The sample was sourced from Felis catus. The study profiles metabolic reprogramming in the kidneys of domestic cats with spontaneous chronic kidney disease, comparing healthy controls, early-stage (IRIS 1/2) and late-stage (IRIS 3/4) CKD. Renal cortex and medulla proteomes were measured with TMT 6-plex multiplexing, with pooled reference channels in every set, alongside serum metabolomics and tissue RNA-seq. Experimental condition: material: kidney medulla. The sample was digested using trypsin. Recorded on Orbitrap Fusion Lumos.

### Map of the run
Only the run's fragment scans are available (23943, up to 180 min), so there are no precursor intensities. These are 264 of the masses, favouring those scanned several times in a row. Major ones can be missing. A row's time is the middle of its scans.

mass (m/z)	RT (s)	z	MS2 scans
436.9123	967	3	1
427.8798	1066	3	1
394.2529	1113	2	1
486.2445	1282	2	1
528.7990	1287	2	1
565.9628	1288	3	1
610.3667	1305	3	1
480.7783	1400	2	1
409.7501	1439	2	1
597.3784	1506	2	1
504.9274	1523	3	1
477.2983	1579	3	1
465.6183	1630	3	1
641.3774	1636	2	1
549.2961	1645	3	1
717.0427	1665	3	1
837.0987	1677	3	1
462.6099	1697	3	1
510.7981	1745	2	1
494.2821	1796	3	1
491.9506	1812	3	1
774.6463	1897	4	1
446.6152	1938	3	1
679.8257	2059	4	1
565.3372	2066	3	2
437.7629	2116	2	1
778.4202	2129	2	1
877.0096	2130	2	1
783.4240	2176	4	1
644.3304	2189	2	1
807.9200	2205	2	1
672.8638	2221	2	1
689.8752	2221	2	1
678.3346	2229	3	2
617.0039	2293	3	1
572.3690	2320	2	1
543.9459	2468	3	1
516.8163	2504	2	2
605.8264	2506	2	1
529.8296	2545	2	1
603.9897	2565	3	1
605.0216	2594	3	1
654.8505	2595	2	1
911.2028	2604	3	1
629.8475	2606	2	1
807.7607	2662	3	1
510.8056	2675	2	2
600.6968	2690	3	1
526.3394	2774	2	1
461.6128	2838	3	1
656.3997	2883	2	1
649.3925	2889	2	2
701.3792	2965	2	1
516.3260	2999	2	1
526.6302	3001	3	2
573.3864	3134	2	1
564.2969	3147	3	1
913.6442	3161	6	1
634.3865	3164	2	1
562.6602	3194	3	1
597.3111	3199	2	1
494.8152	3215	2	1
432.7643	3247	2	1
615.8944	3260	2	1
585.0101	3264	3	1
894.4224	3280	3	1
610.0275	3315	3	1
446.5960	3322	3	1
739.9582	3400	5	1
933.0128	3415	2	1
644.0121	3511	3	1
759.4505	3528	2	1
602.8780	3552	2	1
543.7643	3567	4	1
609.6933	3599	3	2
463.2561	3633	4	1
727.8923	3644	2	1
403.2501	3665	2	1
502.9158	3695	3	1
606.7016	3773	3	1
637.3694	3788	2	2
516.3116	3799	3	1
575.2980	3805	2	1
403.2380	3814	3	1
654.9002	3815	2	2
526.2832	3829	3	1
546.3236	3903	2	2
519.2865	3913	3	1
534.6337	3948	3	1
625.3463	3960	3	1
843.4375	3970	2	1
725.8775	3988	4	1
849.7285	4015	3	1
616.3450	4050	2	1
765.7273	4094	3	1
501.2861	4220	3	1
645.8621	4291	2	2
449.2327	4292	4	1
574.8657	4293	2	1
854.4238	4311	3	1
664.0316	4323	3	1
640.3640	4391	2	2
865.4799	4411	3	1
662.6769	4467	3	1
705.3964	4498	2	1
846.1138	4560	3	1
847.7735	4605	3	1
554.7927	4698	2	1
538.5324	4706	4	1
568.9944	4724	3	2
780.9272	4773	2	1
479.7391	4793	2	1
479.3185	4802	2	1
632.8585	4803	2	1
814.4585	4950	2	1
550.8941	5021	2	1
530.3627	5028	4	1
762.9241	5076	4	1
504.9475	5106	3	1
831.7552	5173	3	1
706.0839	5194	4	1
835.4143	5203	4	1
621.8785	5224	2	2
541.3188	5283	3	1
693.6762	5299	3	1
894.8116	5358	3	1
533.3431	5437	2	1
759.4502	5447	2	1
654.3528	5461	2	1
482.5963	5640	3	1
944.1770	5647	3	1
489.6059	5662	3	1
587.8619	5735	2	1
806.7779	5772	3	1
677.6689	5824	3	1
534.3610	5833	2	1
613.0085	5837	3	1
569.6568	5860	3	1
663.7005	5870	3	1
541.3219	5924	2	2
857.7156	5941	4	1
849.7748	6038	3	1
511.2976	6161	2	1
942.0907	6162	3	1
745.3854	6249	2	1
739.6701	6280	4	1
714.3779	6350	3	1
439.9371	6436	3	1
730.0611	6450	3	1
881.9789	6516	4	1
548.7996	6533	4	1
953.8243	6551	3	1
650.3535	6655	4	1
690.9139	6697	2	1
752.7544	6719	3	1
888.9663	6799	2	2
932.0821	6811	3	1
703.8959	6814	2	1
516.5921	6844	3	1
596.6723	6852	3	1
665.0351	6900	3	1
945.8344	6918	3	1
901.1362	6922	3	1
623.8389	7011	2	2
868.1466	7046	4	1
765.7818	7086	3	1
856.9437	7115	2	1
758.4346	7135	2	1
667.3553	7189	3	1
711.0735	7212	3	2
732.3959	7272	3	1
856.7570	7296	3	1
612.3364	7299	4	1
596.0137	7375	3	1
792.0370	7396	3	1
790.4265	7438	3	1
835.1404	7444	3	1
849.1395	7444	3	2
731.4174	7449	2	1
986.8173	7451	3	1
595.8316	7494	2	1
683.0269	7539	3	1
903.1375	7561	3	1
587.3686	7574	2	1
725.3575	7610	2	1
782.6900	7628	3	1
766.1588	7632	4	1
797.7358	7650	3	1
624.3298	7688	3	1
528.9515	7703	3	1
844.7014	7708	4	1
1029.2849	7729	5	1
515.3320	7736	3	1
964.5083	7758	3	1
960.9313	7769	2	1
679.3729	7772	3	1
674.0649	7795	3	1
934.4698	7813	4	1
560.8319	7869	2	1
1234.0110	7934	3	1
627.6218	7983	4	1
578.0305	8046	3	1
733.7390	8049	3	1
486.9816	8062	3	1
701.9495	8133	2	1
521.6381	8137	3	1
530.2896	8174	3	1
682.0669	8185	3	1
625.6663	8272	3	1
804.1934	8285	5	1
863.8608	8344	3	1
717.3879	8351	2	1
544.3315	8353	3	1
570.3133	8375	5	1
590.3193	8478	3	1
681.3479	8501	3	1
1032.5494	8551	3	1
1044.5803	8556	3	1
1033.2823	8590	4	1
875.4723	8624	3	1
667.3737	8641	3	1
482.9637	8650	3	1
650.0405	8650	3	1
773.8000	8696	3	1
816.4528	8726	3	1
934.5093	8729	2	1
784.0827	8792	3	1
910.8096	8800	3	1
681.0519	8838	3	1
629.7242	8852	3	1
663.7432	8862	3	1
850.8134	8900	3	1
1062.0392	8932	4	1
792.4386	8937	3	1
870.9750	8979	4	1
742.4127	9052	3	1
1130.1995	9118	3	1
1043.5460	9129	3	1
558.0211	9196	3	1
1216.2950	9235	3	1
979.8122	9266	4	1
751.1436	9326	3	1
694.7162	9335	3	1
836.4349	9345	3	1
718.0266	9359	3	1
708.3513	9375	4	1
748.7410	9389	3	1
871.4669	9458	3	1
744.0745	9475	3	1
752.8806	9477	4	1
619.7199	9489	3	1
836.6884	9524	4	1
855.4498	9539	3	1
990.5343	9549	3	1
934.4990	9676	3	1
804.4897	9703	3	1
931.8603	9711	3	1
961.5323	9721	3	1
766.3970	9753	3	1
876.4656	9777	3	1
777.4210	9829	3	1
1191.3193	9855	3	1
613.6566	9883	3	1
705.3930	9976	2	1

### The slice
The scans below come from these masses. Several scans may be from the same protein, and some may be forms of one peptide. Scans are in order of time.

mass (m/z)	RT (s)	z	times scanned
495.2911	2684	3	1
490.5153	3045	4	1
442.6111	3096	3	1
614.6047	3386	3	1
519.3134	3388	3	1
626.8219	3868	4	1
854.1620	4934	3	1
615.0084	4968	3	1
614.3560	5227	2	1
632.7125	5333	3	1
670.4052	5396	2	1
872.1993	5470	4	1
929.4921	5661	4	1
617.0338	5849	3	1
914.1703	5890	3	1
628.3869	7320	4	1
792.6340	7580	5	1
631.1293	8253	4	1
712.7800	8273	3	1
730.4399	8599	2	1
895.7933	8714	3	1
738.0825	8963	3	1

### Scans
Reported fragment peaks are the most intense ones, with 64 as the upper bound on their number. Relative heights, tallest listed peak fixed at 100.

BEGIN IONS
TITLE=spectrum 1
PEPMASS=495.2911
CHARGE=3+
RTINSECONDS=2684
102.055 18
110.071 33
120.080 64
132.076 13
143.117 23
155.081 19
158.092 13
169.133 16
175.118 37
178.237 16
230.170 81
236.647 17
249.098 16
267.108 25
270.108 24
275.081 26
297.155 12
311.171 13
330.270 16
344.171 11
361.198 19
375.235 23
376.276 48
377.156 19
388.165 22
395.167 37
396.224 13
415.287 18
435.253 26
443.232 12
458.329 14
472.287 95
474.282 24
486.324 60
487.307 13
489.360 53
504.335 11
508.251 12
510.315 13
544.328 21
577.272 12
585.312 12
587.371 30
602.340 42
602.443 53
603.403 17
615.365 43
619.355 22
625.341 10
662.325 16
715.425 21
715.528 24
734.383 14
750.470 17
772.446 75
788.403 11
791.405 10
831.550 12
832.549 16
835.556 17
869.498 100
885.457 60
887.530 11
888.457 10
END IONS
Best hit: AGK[+229.1629]EPGLQIWR, confident
Protein: Gelsolin (GSN, A0ABI7X5E1)
Peak identities: 102.055 imm. E | 158.092 y1-NH3+ | 175.118 y1+ | 230.170 whole tag | 344.171 y2-NH3+ | 361.198 y2+ | 396.224 internal PGLQ | 435.253 y7++ | 458.329 a3+ | 474.282 y3+ | 486.324 b3+ | 544.328 internal GK[+229.1629]E | 585.312 y4-NH3+ | 587.371 a4+ | 602.340 y4+ | 615.365 b4+ | 715.425 y5+ | 772.446 y6+ | 869.498 y7+

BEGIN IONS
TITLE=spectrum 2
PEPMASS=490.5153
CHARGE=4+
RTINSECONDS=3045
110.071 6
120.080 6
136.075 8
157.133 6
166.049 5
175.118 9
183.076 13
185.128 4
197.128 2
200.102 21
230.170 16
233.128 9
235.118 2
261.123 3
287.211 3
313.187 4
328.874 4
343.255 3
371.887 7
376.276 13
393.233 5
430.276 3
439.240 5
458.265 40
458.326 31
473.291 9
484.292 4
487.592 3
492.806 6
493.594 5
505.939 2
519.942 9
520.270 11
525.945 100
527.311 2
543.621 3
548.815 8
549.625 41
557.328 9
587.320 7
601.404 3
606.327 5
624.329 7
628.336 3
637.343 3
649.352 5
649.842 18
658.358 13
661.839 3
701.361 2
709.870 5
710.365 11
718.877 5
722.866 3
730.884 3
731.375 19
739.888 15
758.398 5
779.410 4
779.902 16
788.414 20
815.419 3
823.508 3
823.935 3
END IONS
Best hit: AQLAPYSDELRERLAAR, confident
Protein: Apolipoprotein A-I (APOA1, A0ABI7YH13)
Peak identities: 136.075 imm. Y | 157.133 internal LA-CO | 175.118 y1+ | 183.076 b2-NH3+ | 185.128 internal LA | 200.102 b2+ | 233.128 internal PY-CO | 261.123 internal PY | 313.187 b3+ | 328.874 y8+++ | 371.887 y9+++ | 430.276 y4+ | 439.240 y11+++ | 484.292 y8-NH3++ | 492.806 y8++ | 493.594 y12+++ | 525.945 y13+++ | 548.815 y9-NH3++ | 549.625 y14+++ | 557.328 y9++ | 587.320 y15+++ | 606.327 y10-NH3++ | 649.352 y11-H2O++ | 649.842 y11-NH3++ | 658.358 y11++ | 730.884 y12-H2O++ | 731.375 b7+ | 739.888 y12++ | 779.410 y13-H2O++ | 779.902 y13-NH3++ | 788.414 y13++ | 815.419 y14-NH3++ | 823.935 y14++

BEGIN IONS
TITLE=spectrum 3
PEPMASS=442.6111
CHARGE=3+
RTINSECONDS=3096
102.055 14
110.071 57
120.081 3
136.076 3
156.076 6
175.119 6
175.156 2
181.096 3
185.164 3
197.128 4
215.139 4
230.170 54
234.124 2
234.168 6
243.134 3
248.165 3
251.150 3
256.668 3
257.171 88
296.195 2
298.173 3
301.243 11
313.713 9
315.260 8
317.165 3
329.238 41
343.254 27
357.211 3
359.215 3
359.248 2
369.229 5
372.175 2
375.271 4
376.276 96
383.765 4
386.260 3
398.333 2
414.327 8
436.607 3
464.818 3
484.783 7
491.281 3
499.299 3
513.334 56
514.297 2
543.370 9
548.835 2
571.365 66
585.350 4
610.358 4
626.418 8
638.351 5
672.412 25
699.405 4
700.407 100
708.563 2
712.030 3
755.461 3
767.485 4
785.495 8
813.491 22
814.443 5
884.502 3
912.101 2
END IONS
Best hit: [+229.1629]-VLEELHK[+229.1629], confident
Protein: Tropomyosin 1 (TPM1, A0ABI7YWB5)
Peak identities: 102.055 imm. E | 110.071 imm. H | 215.139 internal LE-CO | 230.170 whole tag | 243.134 internal LE | 251.150 internal LH | 257.171 y2++ | 301.243 a1+ | 313.713 y3++ | 329.238 b1+ | 359.248 y1-NH3+ | 369.229 y4-H2O++ | 372.175 internal LEE | 376.276 y1+ | 414.327 a2+ | 436.607 precursor-H2O+++ | 499.299 y6++ | 513.334 y2+ | 543.370 a3+ | 571.365 b3+ | 626.418 y3+ | 672.412 a4+ | 700.407 b4+ | 755.461 y4+ | 785.495 a5+ | 813.491 b5+ | 884.502 y5+

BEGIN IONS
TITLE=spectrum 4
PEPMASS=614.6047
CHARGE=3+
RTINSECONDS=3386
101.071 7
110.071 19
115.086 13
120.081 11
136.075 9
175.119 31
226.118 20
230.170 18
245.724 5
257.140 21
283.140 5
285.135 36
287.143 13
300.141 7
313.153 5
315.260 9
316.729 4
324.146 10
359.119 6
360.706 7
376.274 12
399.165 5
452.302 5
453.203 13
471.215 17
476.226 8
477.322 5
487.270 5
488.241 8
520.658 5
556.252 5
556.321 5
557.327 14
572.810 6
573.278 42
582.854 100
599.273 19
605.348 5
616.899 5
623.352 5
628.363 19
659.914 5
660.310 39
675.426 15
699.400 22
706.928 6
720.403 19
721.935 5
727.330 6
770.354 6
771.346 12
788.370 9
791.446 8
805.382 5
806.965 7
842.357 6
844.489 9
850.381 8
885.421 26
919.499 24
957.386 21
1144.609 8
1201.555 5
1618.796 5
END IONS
Best hit: HFWQQDDPQSPWDR, confident
Protein: Apolipoprotein A-I (APOA1, A0ABI7YH13)
Peak identities: 101.071 imm. Q | 110.071 imm. H | 120.081 imm. F | 175.119 y1+ | 226.118 internal PQ | 257.140 a2+ | 285.135 b2+ | 287.143 y4++ | 300.141 b4++ | 313.153 internal PQS | 359.119 internal QDD | 399.165 internal PWD | 453.203 b3-H2O+ | 471.215 b3+ | 476.226 y3+ | 556.252 y4-NH3+ | 573.278 y4+ | 599.273 b4+ | 660.310 y5+ | 727.330 b5+ | 770.354 y6-H2O+ | 771.346 y6-NH3+ | 788.370 y6+ | 842.357 b6+ | 885.421 y7+ | 957.386 b7+

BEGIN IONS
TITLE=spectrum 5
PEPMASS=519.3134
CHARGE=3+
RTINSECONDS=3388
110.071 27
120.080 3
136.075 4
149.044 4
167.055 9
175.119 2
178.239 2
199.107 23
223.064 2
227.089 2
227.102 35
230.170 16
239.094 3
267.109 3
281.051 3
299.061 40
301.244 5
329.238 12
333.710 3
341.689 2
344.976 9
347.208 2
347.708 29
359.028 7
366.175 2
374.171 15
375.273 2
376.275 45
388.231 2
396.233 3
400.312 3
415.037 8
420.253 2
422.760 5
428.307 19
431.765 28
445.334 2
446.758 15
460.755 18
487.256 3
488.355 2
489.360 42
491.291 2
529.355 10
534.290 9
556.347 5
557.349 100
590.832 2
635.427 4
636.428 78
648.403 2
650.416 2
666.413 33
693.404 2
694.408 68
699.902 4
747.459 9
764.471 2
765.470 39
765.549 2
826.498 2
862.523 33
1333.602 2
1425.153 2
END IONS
Best hit: [+229.1629]-VVEHPEFLK[+229.1629], confident
Protein: Gelsolin (GSN, A0ABI7X5E1)
Peak identities: 110.071 imm. H | 120.080 imm. F | 199.107 internal PE-CO | 227.102 internal PE | 230.170 whole tag | 267.109 internal EH | 301.244 a1+ | 329.238 b1+ | 347.708 b4++ | 366.175 internal VEH | 374.171 internal PEF | 376.275 y1+ | 396.233 b5++ | 400.312 a2+ | 422.760 y5-H2O++ | 428.307 b2+ | 431.765 y5++ | 460.755 b6++ | 487.256 internal PEFL | 489.360 y2+ | 491.291 y6-H2O++ | 529.355 a3+ | 534.290 b7++ | 557.349 b3+ | 590.832 b8++ | 636.428 y3+ | 666.413 a4+ | 694.408 b4+ | 747.459 y4-H2O+ | 765.470 y4+ | 862.523 y5+

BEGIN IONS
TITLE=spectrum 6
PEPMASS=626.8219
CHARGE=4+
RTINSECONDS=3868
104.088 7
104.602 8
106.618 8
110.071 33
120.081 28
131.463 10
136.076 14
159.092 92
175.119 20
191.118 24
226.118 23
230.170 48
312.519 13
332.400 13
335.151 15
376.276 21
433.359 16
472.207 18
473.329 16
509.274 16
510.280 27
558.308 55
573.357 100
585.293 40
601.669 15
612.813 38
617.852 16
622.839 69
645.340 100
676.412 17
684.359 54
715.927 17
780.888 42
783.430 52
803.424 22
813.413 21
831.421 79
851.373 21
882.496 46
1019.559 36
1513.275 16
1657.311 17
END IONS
Best hit: [+229.1629]-AQESWLNSDPQHVVVIHC[+57.0215]R, confident
Protein: Tensin 3 (TNS3, A0ABI7X8N7)
Peak identities: 110.071 imm. H | 159.092 imm. W | 175.119 y1+ | 226.118 internal PQ | 230.170 whole tag | 335.151 y2+ | 472.207 y3+ | 510.280 y8++ | 558.308 b3+ | 585.293 y4+ | 622.839 y10++ | 645.340 b4+ | 684.359 y5+ | 780.888 y13++ | 783.430 y6+ | 803.424 a5+ | 813.413 b5-H2O+ | 831.421 b5+ | 882.496 y7+ | 1019.559 y8+

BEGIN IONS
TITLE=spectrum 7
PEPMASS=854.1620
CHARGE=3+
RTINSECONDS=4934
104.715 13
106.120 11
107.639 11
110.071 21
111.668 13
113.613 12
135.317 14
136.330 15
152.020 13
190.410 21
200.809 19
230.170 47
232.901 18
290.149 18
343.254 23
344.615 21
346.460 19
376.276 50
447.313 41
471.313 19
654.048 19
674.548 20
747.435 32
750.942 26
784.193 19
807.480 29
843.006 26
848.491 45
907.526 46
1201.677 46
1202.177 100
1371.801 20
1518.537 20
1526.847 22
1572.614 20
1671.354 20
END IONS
Best hit: [+229.1629]-LQALK[+229.1629]ESGGASLAEYHAK[+229.1629], fairly confident
Protein: Apolipoprotein A-I (APOA1, A0ABI7YH13)
Peak identities: 110.071 imm. H | 230.170 whole tag | 343.254 b1+ | 376.276 y1+ | 447.313 y2+ | 471.313 b2+ | 747.435 y4+ | 750.942 b11++ | 807.480 b12++ | 843.006 b13++ | 848.491 precursor-NH3+++ | 907.526 b14++

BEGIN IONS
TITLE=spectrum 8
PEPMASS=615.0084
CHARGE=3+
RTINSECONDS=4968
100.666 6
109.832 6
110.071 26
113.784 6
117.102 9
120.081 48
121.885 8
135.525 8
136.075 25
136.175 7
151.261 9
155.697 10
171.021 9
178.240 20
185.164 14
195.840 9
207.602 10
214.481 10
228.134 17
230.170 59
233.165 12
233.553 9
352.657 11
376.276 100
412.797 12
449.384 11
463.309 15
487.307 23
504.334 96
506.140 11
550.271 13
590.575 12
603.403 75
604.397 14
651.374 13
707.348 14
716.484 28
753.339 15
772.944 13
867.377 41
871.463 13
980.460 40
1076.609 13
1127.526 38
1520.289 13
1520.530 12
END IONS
Best hit: VQDLGHGC[+57.0215]IFLVQK[+229.1629], confident
Protein: Talin 2 (TLN2, A0ABI7ZL41)
Peak identities: 110.071 imm. H | 120.081 imm. F | 228.134 b2+ | 230.170 whole tag | 376.276 y1+ | 487.307 y2-NH3+ | 504.334 y2+ | 603.403 y3+ | 707.348 b7+ | 716.484 y4+ | 867.377 b8+ | 980.460 b9+ | 1127.526 b10+

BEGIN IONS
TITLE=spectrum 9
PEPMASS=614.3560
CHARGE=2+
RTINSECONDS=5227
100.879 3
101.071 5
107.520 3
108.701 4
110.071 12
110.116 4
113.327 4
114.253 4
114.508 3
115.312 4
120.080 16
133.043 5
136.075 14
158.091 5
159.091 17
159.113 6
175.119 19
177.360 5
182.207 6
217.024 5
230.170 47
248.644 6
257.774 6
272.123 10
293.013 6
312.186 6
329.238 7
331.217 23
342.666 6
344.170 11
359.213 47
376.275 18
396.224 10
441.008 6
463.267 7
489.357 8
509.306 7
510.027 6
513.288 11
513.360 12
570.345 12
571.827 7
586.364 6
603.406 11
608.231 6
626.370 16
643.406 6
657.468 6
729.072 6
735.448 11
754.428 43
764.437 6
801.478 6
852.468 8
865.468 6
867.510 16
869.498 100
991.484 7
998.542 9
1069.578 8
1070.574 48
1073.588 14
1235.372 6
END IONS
Against scan 1, this peptide measures about 256.15 Da lighter. The peaks in common include that scan's y1+ and y7+. Moved by the same mass: scan 1's b4+ to 359.213 (b1+ here).
Best hit: [+229.1629]-EPGLQIWR, confident
Protein: Gelsolin (GSN, A0ABI7X5E1)
Peak identities: 101.071 imm. Q | 158.091 y1-NH3+ | 159.091 imm. W | 175.119 y1+ | 230.170 whole tag | 331.217 a1+ | 344.170 y2-NH3+ | 359.213 b1+ | 396.224 internal PGLQ | 509.306 internal PGLQI | 513.288 b3+ | 626.370 b4+ | 754.428 b5+ | 852.468 y7-NH3+ | 867.510 b6+ | 869.498 y7+

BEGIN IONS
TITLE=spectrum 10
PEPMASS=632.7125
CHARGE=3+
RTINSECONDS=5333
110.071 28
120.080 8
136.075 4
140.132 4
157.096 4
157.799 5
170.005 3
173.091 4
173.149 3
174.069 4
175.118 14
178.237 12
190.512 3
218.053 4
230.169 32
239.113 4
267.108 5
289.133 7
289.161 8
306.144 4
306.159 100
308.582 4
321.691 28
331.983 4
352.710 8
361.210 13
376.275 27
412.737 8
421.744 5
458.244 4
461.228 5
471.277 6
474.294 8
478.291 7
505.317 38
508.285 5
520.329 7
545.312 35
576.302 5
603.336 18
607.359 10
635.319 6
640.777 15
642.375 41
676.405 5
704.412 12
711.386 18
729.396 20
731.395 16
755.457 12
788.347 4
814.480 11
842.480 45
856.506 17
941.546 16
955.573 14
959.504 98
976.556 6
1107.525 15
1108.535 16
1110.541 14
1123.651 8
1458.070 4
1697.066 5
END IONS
Best hit: [+229.1629]-VTDPSLVVTLHEK[+229.1629], confident
Protein: Platelet-derived growth factor receptor beta (PDGFRB, A0ABI7YSN9)
Peak identities: 110.071 imm. H | 230.169 whole tag | 321.691 y3++ | 376.275 y1+ | 478.291 y6++ | 505.317 y2+ | 545.312 b3+ | 676.405 y10++ | 711.386 b5-H2O+ | 729.396 b5+ | 755.457 y4+ | 814.480 a6+ | 842.480 b6+ | 856.506 y5+ | 941.546 b7+ | 955.573 y6+ | 1123.651 b9-H2O+

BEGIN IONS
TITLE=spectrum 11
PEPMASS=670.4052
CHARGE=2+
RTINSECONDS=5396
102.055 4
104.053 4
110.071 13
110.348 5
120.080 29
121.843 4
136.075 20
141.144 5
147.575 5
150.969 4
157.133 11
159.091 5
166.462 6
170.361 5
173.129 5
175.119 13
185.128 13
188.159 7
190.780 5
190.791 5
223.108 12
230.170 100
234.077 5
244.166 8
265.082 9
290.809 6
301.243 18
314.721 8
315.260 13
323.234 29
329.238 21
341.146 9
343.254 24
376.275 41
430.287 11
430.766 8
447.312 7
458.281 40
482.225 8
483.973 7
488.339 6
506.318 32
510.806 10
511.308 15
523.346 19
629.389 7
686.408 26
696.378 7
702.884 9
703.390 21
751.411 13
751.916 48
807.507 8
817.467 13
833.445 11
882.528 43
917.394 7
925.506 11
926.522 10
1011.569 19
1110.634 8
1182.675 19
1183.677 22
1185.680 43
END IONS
Best hit: [+229.1629]-VEPVYFK[+229.1629], fairly confident
Protein: superoxide dismutase (CYGB, A0ABI7YZ98)
Peak identities: 102.055 imm. E | 120.080 imm. F | 136.075 imm. Y | 230.170 whole tag | 301.243 a1+ | 329.238 b1+ | 376.275 y1+ | 430.287 a2+ | 458.281 b2+ | 506.318 y2-NH3+ | 523.346 y2+ | 686.408 y3+ | 817.467 b5+ | 882.528 y5+ | 1011.569 y6+

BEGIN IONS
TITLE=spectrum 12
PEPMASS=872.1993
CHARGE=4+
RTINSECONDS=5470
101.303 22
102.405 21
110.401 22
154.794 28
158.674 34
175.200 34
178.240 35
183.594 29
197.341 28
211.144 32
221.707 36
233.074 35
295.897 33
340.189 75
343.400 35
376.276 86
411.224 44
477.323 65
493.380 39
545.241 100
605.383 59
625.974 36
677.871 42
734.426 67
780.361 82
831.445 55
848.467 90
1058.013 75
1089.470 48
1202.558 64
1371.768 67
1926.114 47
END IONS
Best hit: HTHVQDGEAGGITQQIGATNVPLEAINEQTK[+229.1629], fairly confident
Protein: Eukaryotic translation initiation factor 5B (EIF5B, A0ABI7W3M4)
Peak identities: 211.144 internal PL | 340.189 internal PLE | 376.276 y1+ | 411.224 internal PLEA | 477.323 y2+ | 545.241 b11++ | 605.383 y3+ | 677.871 y10-NH3++ | 734.426 y4+ | 780.361 b15++ | 831.445 y5-NH3+ | 848.467 y5+ | 1058.013 b21++ | 1089.470 b11+ | 1202.558 b12+ | 1371.768 y10+

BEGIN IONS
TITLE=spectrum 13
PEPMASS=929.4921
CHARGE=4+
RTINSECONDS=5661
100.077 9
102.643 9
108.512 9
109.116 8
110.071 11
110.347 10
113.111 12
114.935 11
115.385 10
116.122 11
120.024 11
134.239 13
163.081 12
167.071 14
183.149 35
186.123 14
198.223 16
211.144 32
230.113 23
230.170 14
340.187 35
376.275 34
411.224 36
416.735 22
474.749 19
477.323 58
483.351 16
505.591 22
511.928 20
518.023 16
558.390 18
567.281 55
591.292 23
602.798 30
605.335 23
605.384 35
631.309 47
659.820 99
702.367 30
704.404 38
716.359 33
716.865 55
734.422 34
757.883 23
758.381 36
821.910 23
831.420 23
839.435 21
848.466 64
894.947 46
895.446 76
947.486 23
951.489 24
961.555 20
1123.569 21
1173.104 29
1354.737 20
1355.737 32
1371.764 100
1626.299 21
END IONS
Compared with scan 12, the neutral mass is about 229.17 Da heavier. Recurring here: that scan's y1+, y2+, y3+, y4+, y5+ and y10+. Moved by the same mass, divided by the ion's charge: scan 12's b11++ to 659.820, b15++ to 894.947.
Best hit: [+229.1629]-HTHVQDGEAGGITQQIGATNVPLEAINEQTK[+229.1629], confident
Protein: Eukaryotic translation initiation factor 5B (EIF5B, A0ABI7W3M4)
Peak identities: 110.071 imm. H | 183.149 internal PL-CO | 211.144 internal PL | 230.113 internal TQ | 230.170 whole tag | 340.187 internal PLE | 376.275 y1+ | 411.224 internal PLEA | 416.735 b5++ | 477.323 y2+ | 567.281 b8++ | 602.798 b9++ | 605.335 b3+ | 605.384 y3+ | 631.309 b10++ | 659.820 b11++ | 704.404 b4+ | 716.359 b12++ | 716.865 b12++ 13C | 734.422 y4+ | 757.883 b13-H2O++ | 758.381 b13-H2O++ 13C | 821.910 b14-H2O++ | 848.466 y5+ | 894.947 b15++ | 895.446 b15++ 13C | 947.486 b6+ | 951.489 b16++ | 961.555 y6+ | 1354.737 y10-NH3+ | 1355.737 y10-NH3+ 13C | 1371.764 y10+

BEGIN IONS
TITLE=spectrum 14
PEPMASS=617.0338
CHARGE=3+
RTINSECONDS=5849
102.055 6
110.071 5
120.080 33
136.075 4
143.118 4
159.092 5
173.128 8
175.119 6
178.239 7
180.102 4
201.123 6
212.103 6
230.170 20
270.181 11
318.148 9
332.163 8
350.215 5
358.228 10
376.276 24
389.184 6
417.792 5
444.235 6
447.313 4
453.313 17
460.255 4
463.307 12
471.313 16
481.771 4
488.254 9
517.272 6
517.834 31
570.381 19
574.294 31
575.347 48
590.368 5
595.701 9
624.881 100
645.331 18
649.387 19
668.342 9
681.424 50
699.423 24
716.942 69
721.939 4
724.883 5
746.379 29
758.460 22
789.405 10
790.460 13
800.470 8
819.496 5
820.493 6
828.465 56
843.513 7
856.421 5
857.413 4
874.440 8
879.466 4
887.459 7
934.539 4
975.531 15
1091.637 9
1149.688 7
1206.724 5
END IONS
Best hit: VGLM[+15.9949]AIVDEATK[+229.1629]K[+229.1629], confident
Protein: Apolipoprotein A-I (APOA1, A0ABI7YH13)
Peak identities: 102.055 imm. E | 230.170 whole tag | 270.181 b3+ | 318.148 internal GLM[+15.9949] | 332.163 internal LM[+15.9949]A | 376.276 y1+ | 389.184 internal GLM[+15.9949]A | 417.792 y3++ | 453.313 y4++ | 460.255 a5+ | 488.254 b5+ | 517.834 y5++ | 575.347 y6++ | 595.701 precursor-CH4SO+++ | 624.881 y7++ | 681.424 y8++ | 716.942 y9++ | 758.460 y10-CH4SO++ | 790.460 y10++ | 1149.688 y6+

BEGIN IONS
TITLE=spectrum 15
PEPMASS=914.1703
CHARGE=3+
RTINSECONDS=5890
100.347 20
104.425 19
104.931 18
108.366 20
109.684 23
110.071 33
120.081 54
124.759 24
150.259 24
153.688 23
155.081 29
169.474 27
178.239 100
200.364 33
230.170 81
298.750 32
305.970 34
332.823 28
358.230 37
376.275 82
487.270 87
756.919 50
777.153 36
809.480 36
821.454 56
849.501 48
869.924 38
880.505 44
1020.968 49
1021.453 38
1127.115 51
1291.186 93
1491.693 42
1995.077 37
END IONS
Best hit: [+229.1629]-QEPGSNAEIK[+229.1629]EFAAGYNVK[+229.1629] via the M+1 peak, fairly confident
Protein: Glutathione peroxidase (GPX4, A0A5Q5AQR1)
Peak identities: 120.081 imm. F | 155.081 internal PG | 230.170 whole tag | 358.230 b1+ | 376.275 y1+ | 487.270 b2+ | 756.919 b10++ | 809.480 y5+ | 821.454 b11++ | 849.501 y11++ | 880.505 y6+ | 1127.115 y17++ | 1995.077 y14-NH3+

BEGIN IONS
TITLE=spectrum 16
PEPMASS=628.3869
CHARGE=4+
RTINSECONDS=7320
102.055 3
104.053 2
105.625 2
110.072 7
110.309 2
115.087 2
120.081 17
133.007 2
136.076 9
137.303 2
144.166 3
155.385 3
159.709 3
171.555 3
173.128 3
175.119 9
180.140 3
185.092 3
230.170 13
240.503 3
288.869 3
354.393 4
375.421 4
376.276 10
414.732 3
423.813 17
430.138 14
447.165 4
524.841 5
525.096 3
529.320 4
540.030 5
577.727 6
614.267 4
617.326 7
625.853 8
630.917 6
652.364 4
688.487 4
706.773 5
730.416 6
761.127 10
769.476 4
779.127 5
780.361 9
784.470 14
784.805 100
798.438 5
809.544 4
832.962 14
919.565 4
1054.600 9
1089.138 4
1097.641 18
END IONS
Best hit: [+229.1629]-YEEEIK[+229.1629]VLSDK[+229.1629]LK[+229.1629], confident
Protein: Tropomyosin 1 (TPM1, A0ABI7YWB5)
Peak identities: 102.055 imm. E | 136.076 imm. Y | 230.170 whole tag | 376.276 y1+ | 423.813 y3++ | 524.841 y5++ | 540.030 y8+++ | 577.727 y9+++ | 625.853 b6++ | 630.917 y7++ | 706.773 y12+++ | 780.361 b4+ | 809.544 y8++ | 832.962 b10++

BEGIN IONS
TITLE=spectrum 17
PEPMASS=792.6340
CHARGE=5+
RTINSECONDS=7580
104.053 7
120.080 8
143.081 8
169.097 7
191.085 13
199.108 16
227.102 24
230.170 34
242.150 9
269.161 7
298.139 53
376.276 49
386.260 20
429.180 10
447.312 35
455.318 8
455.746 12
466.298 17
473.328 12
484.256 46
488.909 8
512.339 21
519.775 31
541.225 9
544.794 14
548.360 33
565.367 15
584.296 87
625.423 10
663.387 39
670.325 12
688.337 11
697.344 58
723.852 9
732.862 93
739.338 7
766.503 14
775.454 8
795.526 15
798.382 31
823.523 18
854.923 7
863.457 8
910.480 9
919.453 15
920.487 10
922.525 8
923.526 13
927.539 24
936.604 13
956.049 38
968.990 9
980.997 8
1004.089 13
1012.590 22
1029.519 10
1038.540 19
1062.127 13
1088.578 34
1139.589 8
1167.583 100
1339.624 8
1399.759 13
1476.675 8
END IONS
Best hit: [+229.1629]-VHVSEEGAEPEAMLQVLGPK[+229.1629]PTLPAGAEDTAK[+229.1629], confident
Protein: Gelsolin (GSN, A0ABI7X5E1)
Peak identities: 104.053 imm. M | 169.097 internal PA | 199.108 internal PT | 227.102 internal EP | 230.170 whole tag | 242.150 internal LQ | 298.139 internal AEP | 376.276 y1+ | 429.180 internal PEAM | 447.312 y2+ | 455.318 internal PK[+229.1629] | 455.746 b6++ | 466.298 b2+ | 484.256 b7++ | 512.339 internal GPK[+229.1629] | 519.775 b8++ | 541.225 internal PAGAED | 544.794 y9++ | 548.360 y3+ | 565.367 b3+ | 584.296 b9++ | 625.423 internal LGPK[+229.1629] | 663.387 y4+ | 670.325 internal PEAMLQ | 688.337 b11-H2O++ | 697.344 b11++ | 723.852 b12-H2O++ | 732.862 b12++ | 766.503 internal PK[+229.1629]PTL | 798.382 b13++ | 854.923 b14++ | 910.480 b6+ | 920.487 y7+ | 927.539 y14++ | 956.049 y15++ | 1012.590 y16++ | 1038.540 b8+ | 1062.127 y17++ | 1088.578 y9+ | 1139.589 a9+ | 1167.583 b9+ | 1399.759 y12+

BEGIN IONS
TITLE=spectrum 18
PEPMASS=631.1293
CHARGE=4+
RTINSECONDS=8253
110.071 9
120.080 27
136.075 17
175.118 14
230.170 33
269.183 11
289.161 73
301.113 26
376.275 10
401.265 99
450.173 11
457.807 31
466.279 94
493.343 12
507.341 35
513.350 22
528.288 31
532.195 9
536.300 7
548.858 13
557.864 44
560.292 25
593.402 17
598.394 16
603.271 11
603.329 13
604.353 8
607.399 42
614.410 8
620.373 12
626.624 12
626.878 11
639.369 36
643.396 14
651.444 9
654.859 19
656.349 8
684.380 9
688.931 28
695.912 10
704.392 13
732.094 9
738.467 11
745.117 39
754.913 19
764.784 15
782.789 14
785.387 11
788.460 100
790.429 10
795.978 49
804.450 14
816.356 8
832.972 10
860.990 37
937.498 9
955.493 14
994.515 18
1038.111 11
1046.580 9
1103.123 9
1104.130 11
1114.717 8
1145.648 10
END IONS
Best hit: [+229.1629]-VK[+229.1629]DLVTVYVDAVK[+229.1629]DGGR, confident
Protein: Apolipoprotein A-I (APOA1, A0ABI7YH13)
Peak identities: 136.075 imm. Y | 175.118 y1+ | 230.170 whole tag | 289.161 y3+ | 401.265 b3++ | 457.807 b4++ | 466.279 y7++ | 507.341 b5++ | 548.858 b6-H2O++ | 557.864 b6++ | 598.394 b7-H2O++ | 607.399 b7++ | 626.624 precursor-H2O++++ | 626.878 precursor-NH3++++ | 643.396 internal DAVK[+229.1629] | 654.859 y10++ | 688.931 b8++ | 704.392 y11++ | 738.467 b9++ | 745.117 b14+++ | 754.913 y12++ | 795.978 b10++ | 804.450 y13++ | 860.990 y14++ | 1046.580 y8+ | 1114.717 b6+ | 1145.648 y9+

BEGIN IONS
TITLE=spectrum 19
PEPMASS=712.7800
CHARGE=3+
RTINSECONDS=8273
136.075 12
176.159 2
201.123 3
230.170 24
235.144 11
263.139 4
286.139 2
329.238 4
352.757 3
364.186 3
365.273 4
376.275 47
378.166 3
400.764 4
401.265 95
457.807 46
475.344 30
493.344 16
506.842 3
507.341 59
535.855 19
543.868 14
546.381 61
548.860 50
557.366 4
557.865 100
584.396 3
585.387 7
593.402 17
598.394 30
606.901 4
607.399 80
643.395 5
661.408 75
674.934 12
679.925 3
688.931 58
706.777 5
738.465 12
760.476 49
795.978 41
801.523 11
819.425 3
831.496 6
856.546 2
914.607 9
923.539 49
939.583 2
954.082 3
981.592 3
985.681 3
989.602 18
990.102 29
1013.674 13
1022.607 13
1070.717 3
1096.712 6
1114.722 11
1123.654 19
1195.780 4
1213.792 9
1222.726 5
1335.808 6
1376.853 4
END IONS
Compared with scan 18, the neutral mass is about 385.17 Da lighter. Shared peaks include that scan's b4++, b5++, b6+, b6++, b7++, b8++, b9++ and b10++. Moved by the same mass: scan 18's y8+ to 661.408 (y4+ here), y9+ to 760.476 (y5+ here).
Best hit: [+229.1629]-VK[+229.1629]DLVTVYVDAVK[+229.1629], confident
Protein: Apolipoprotein A-I (APOA1, A0ABI7YH13)
Peak identities: 136.075 imm. Y | 201.123 internal VT | 230.170 whole tag | 235.144 internal VY-CO | 263.139 internal VY | 286.139 internal VDA | 329.238 b1+ | 364.186 internal TVY | 376.275 y1+ | 378.166 internal YVD | 401.265 b3++ | 457.807 b4++ | 475.344 y2+ | 507.341 b5++ | 546.381 y3+ | 548.860 b6-H2O++ | 557.865 b6++ | 598.394 b7-H2O++ | 607.399 b7++ | 643.395 y4-H2O+ | 661.408 y4+ | 679.925 b8-H2O++ | 688.931 b8++ | 706.777 precursor-H2O+++ | 738.465 b9++ | 760.476 y5+ | 795.978 b10++ | 801.523 b3+ | 831.496 b11++ | 914.607 b4+ | 923.539 y6+ | 985.681 a5+ | 1013.674 b5+ | 1022.607 y7+ | 1096.712 b6-H2O+ | 1114.722 b6+ | 1123.654 y8+ | 1195.780 b7-H2O+ | 1213.792 b7+ | 1222.726 y9+ | 1335.808 y10+ | 1376.853 b8+

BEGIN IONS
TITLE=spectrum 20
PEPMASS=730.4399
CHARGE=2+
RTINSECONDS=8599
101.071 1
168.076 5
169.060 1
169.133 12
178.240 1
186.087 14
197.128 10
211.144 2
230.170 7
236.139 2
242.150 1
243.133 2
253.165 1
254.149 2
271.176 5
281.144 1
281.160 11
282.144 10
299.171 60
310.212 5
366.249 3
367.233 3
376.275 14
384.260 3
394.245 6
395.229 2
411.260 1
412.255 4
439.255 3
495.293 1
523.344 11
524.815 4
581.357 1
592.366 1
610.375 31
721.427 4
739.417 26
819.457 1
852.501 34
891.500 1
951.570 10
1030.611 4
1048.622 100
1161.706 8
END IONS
Best hit: QGLLPVLESFK[+229.1629], confident
Protein: Apolipoprotein A-I (APOA1, A0ABI7YH13)
Peak identities: 101.071 a1+ | 168.076 b2-H2O+ | 169.060 b2-NH3+ | 169.133 internal PV-CO | 186.087 b2+ | 197.128 internal PV | 211.144 internal LP | 230.170 whole tag | 243.133 internal LE | 271.176 a3+ | 281.160 b3-H2O+ | 282.144 b3-NH3+ | 299.171 b3+ | 310.212 internal LPV | 376.275 y1+ | 384.260 a4+ | 394.245 b4-H2O+ | 395.229 b4-NH3+ | 412.255 b4+ | 439.255 internal PVLE | 523.344 y2+ | 524.815 y7++ | 581.357 y8++ | 592.366 y3-H2O+ | 610.375 y3+ | 721.427 precursor-H2O++ | 739.417 y4+ | 852.501 y5+ | 951.570 y6+ | 1030.611 y7-H2O+ | 1048.622 y7+ | 1161.706 y8+

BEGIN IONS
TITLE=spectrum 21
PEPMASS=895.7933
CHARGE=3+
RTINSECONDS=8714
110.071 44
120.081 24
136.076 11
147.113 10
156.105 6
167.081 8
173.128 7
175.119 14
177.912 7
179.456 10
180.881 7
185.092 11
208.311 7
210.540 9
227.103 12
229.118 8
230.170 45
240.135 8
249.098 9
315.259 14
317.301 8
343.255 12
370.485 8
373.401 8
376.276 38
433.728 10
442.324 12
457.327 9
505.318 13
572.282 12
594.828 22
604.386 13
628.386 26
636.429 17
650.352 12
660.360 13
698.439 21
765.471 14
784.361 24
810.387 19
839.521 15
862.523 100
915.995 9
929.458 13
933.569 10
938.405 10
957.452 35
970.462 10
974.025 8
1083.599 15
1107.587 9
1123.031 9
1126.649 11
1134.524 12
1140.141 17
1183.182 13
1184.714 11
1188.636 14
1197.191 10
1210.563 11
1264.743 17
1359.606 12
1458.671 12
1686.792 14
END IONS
Against scan 5, this peptide measures about 1129.44 Da heavier. Shared peaks include scan 5's y1+, y3+, y4+ and y5+. Shifted by that mass: scan 5's b1+ to 1458.671 (b10+ here), b3+ to 1686.792 (b12+ here).
Best hit: [+229.1629]-LFC[+57.0215]C[+57.0215]FPSSMVVEHPEFLK[+229.1629], confident
Protein: Gelsolin (GSN, A0ABI7X5E1)
Peak identities: 110.071 imm. H | 120.081 imm. F | 230.170 whole tag | 315.259 a1+ | 343.255 b1+ | 376.276 y1+ | 636.429 y3+ | 650.352 b3+ | 765.471 y4+ | 810.387 b4+ | 862.523 y5+ | 929.458 a5+ | 957.452 b5+ | 1210.563 b8-H2O+ | 1359.606 b9+ | 1458.671 b10+ | 1686.792 b12+

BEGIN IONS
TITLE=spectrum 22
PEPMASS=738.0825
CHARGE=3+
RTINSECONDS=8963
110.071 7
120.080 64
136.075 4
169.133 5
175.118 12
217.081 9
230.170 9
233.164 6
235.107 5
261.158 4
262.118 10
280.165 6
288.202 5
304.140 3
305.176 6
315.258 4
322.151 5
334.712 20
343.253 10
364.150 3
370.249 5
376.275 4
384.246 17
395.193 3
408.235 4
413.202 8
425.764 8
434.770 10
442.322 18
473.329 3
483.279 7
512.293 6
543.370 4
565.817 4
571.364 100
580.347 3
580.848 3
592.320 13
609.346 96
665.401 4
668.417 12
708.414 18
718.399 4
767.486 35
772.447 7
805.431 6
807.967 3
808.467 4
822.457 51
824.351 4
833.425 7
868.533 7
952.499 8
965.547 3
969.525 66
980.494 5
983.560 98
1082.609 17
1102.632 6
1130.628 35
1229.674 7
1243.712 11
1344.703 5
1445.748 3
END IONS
Best hit: [+229.1629]-LVEPVTDFLFNVPSHIR, confident
Protein: Platelet-derived growth factor receptor beta (PDGFRB, A0ABI7YSN9)
Peak identities: 110.071 imm. H | 120.080 imm. F | 175.118 y1+ | 217.081 internal TD | 230.170 whole tag | 233.164 internal FL-CO | 261.158 internal FL | 262.118 internal FN | 288.202 y2+ | 304.140 internal PSH-H2O | 305.176 y5++ | 315.258 a1+ | 322.151 internal PSH | 343.253 b1+ | 364.150 internal TDF | 408.235 y3-NH3+ | 413.202 internal PVTD | 442.322 b2+ | 512.293 y4+ | 543.370 a3+ | 571.364 b3+ | 592.320 y5-NH3+ | 609.346 y5+ | 668.417 b4+ | 708.414 y6+ | 767.486 b5+ | 805.431 y7-NH3+ | 822.457 y7+ | 868.533 b6+ | 952.499 y8-NH3+ | 965.547 b7-H2O+ | 969.525 y8+ | 983.560 b7+ | 1082.609 y9+ | 1102.632 a8+ | 1130.628 b8+ | 1229.674 y10+ | 1243.712 b9+ | 1344.703 y11+ | 1445.748 y12+

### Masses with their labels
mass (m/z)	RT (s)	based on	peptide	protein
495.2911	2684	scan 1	AGK[+229.1629]EPGLQIWR	GSN
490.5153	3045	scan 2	AQLAPYSDELRERLAAR	APOA1
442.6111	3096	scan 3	[+229.1629]-VLEELHK[+229.1629]	TPM1
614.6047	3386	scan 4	HFWQQDDPQSPWDR	APOA1
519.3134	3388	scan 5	[+229.1629]-VVEHPEFLK[+229.1629]	GSN
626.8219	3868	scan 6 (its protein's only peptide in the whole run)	[+229.1629]-AQESWLNSDPQHVVVIHC[+57.0215]R	TNS3 (rests on one peptide)
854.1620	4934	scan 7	[+229.1629]-LQALK[+229.1629]ESGGASLAEYHAK[+229.1629]	APOA1
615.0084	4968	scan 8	VQDLGHGC[+57.0215]IFLVQK[+229.1629]	TLN2
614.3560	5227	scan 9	[+229.1629]-EPGLQIWR	GSN
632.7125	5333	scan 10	[+229.1629]-VTDPSLVVTLHEK[+229.1629]	PDGFRB
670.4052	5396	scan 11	[+229.1629]-VEPVYFK[+229.1629]	CYGB
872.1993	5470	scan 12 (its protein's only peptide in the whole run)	HTHVQDGEAGGITQQIGATNVPLEAINEQTK[+229.1629]	EIF5B (rests on one peptide)
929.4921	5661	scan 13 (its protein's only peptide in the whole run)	[+229.1629]-HTHVQDGEAGGITQQIGATNVPLEAINEQTK[+229.1629]	EIF5B (rests on one peptide)
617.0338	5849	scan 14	VGLM[+15.9949]AIVDEATK[+229.1629]K[+229.1629]	APOA1
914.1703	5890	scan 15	[+229.1629]-QEPGSNAEIK[+229.1629]EFAAGYNVK[+229.1629] via the M+1 peak	GPX4
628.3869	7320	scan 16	[+229.1629]-YEEEIK[+229.1629]VLSDK[+229.1629]LK[+229.1629]	TPM1
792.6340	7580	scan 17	[+229.1629]-VHVSEEGAEPEAMLQVLGPK[+229.1629]PTLPAGAEDTAK[+229.1629]	GSN
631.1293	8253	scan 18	[+229.1629]-VK[+229.1629]DLVTVYVDAVK[+229.1629]DGGR	APOA1
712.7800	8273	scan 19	[+229.1629]-VK[+229.1629]DLVTVYVDAVK[+229.1629]	APOA1
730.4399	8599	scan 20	QGLLPVLESFK[+229.1629]	APOA1
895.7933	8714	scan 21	[+229.1629]-LFC[+57.0215]C[+57.0215]FPSSMVVEHPEFLK[+229.1629]	GSN
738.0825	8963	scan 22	[+229.1629]-LVEPVTDFLFNVPSHIR	PDGFRB

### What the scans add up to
- Scans 1, 5, 9, 17 and 21: 5 peptides of Gelsolin (GSN, A0ABI7X5E1). These scans cover residues 4-32 and 218-249 of its 742 residues.
- Scans 2, 4, 7, 14, 18, 19 and 20: 7 peptides of Apolipoprotein A-I (APOA1, A0ABI7YH13). These scans cover residues 70-100, 234-268 and 289-312 of its 316 residues.
- Scans 3 and 16: 2 peptides of Tropomyosin 1 (TPM1, A0ABI7YWB5). These scans cover residues 60-66 and 263-275 of its 336 residues.
- Scans 10 and 22: 2 peptides of Platelet-derived growth factor receptor beta (PDGFRB, A0ABI7YSN9). These scans cover residues 184-196 and 290-306 of its 1135 residues.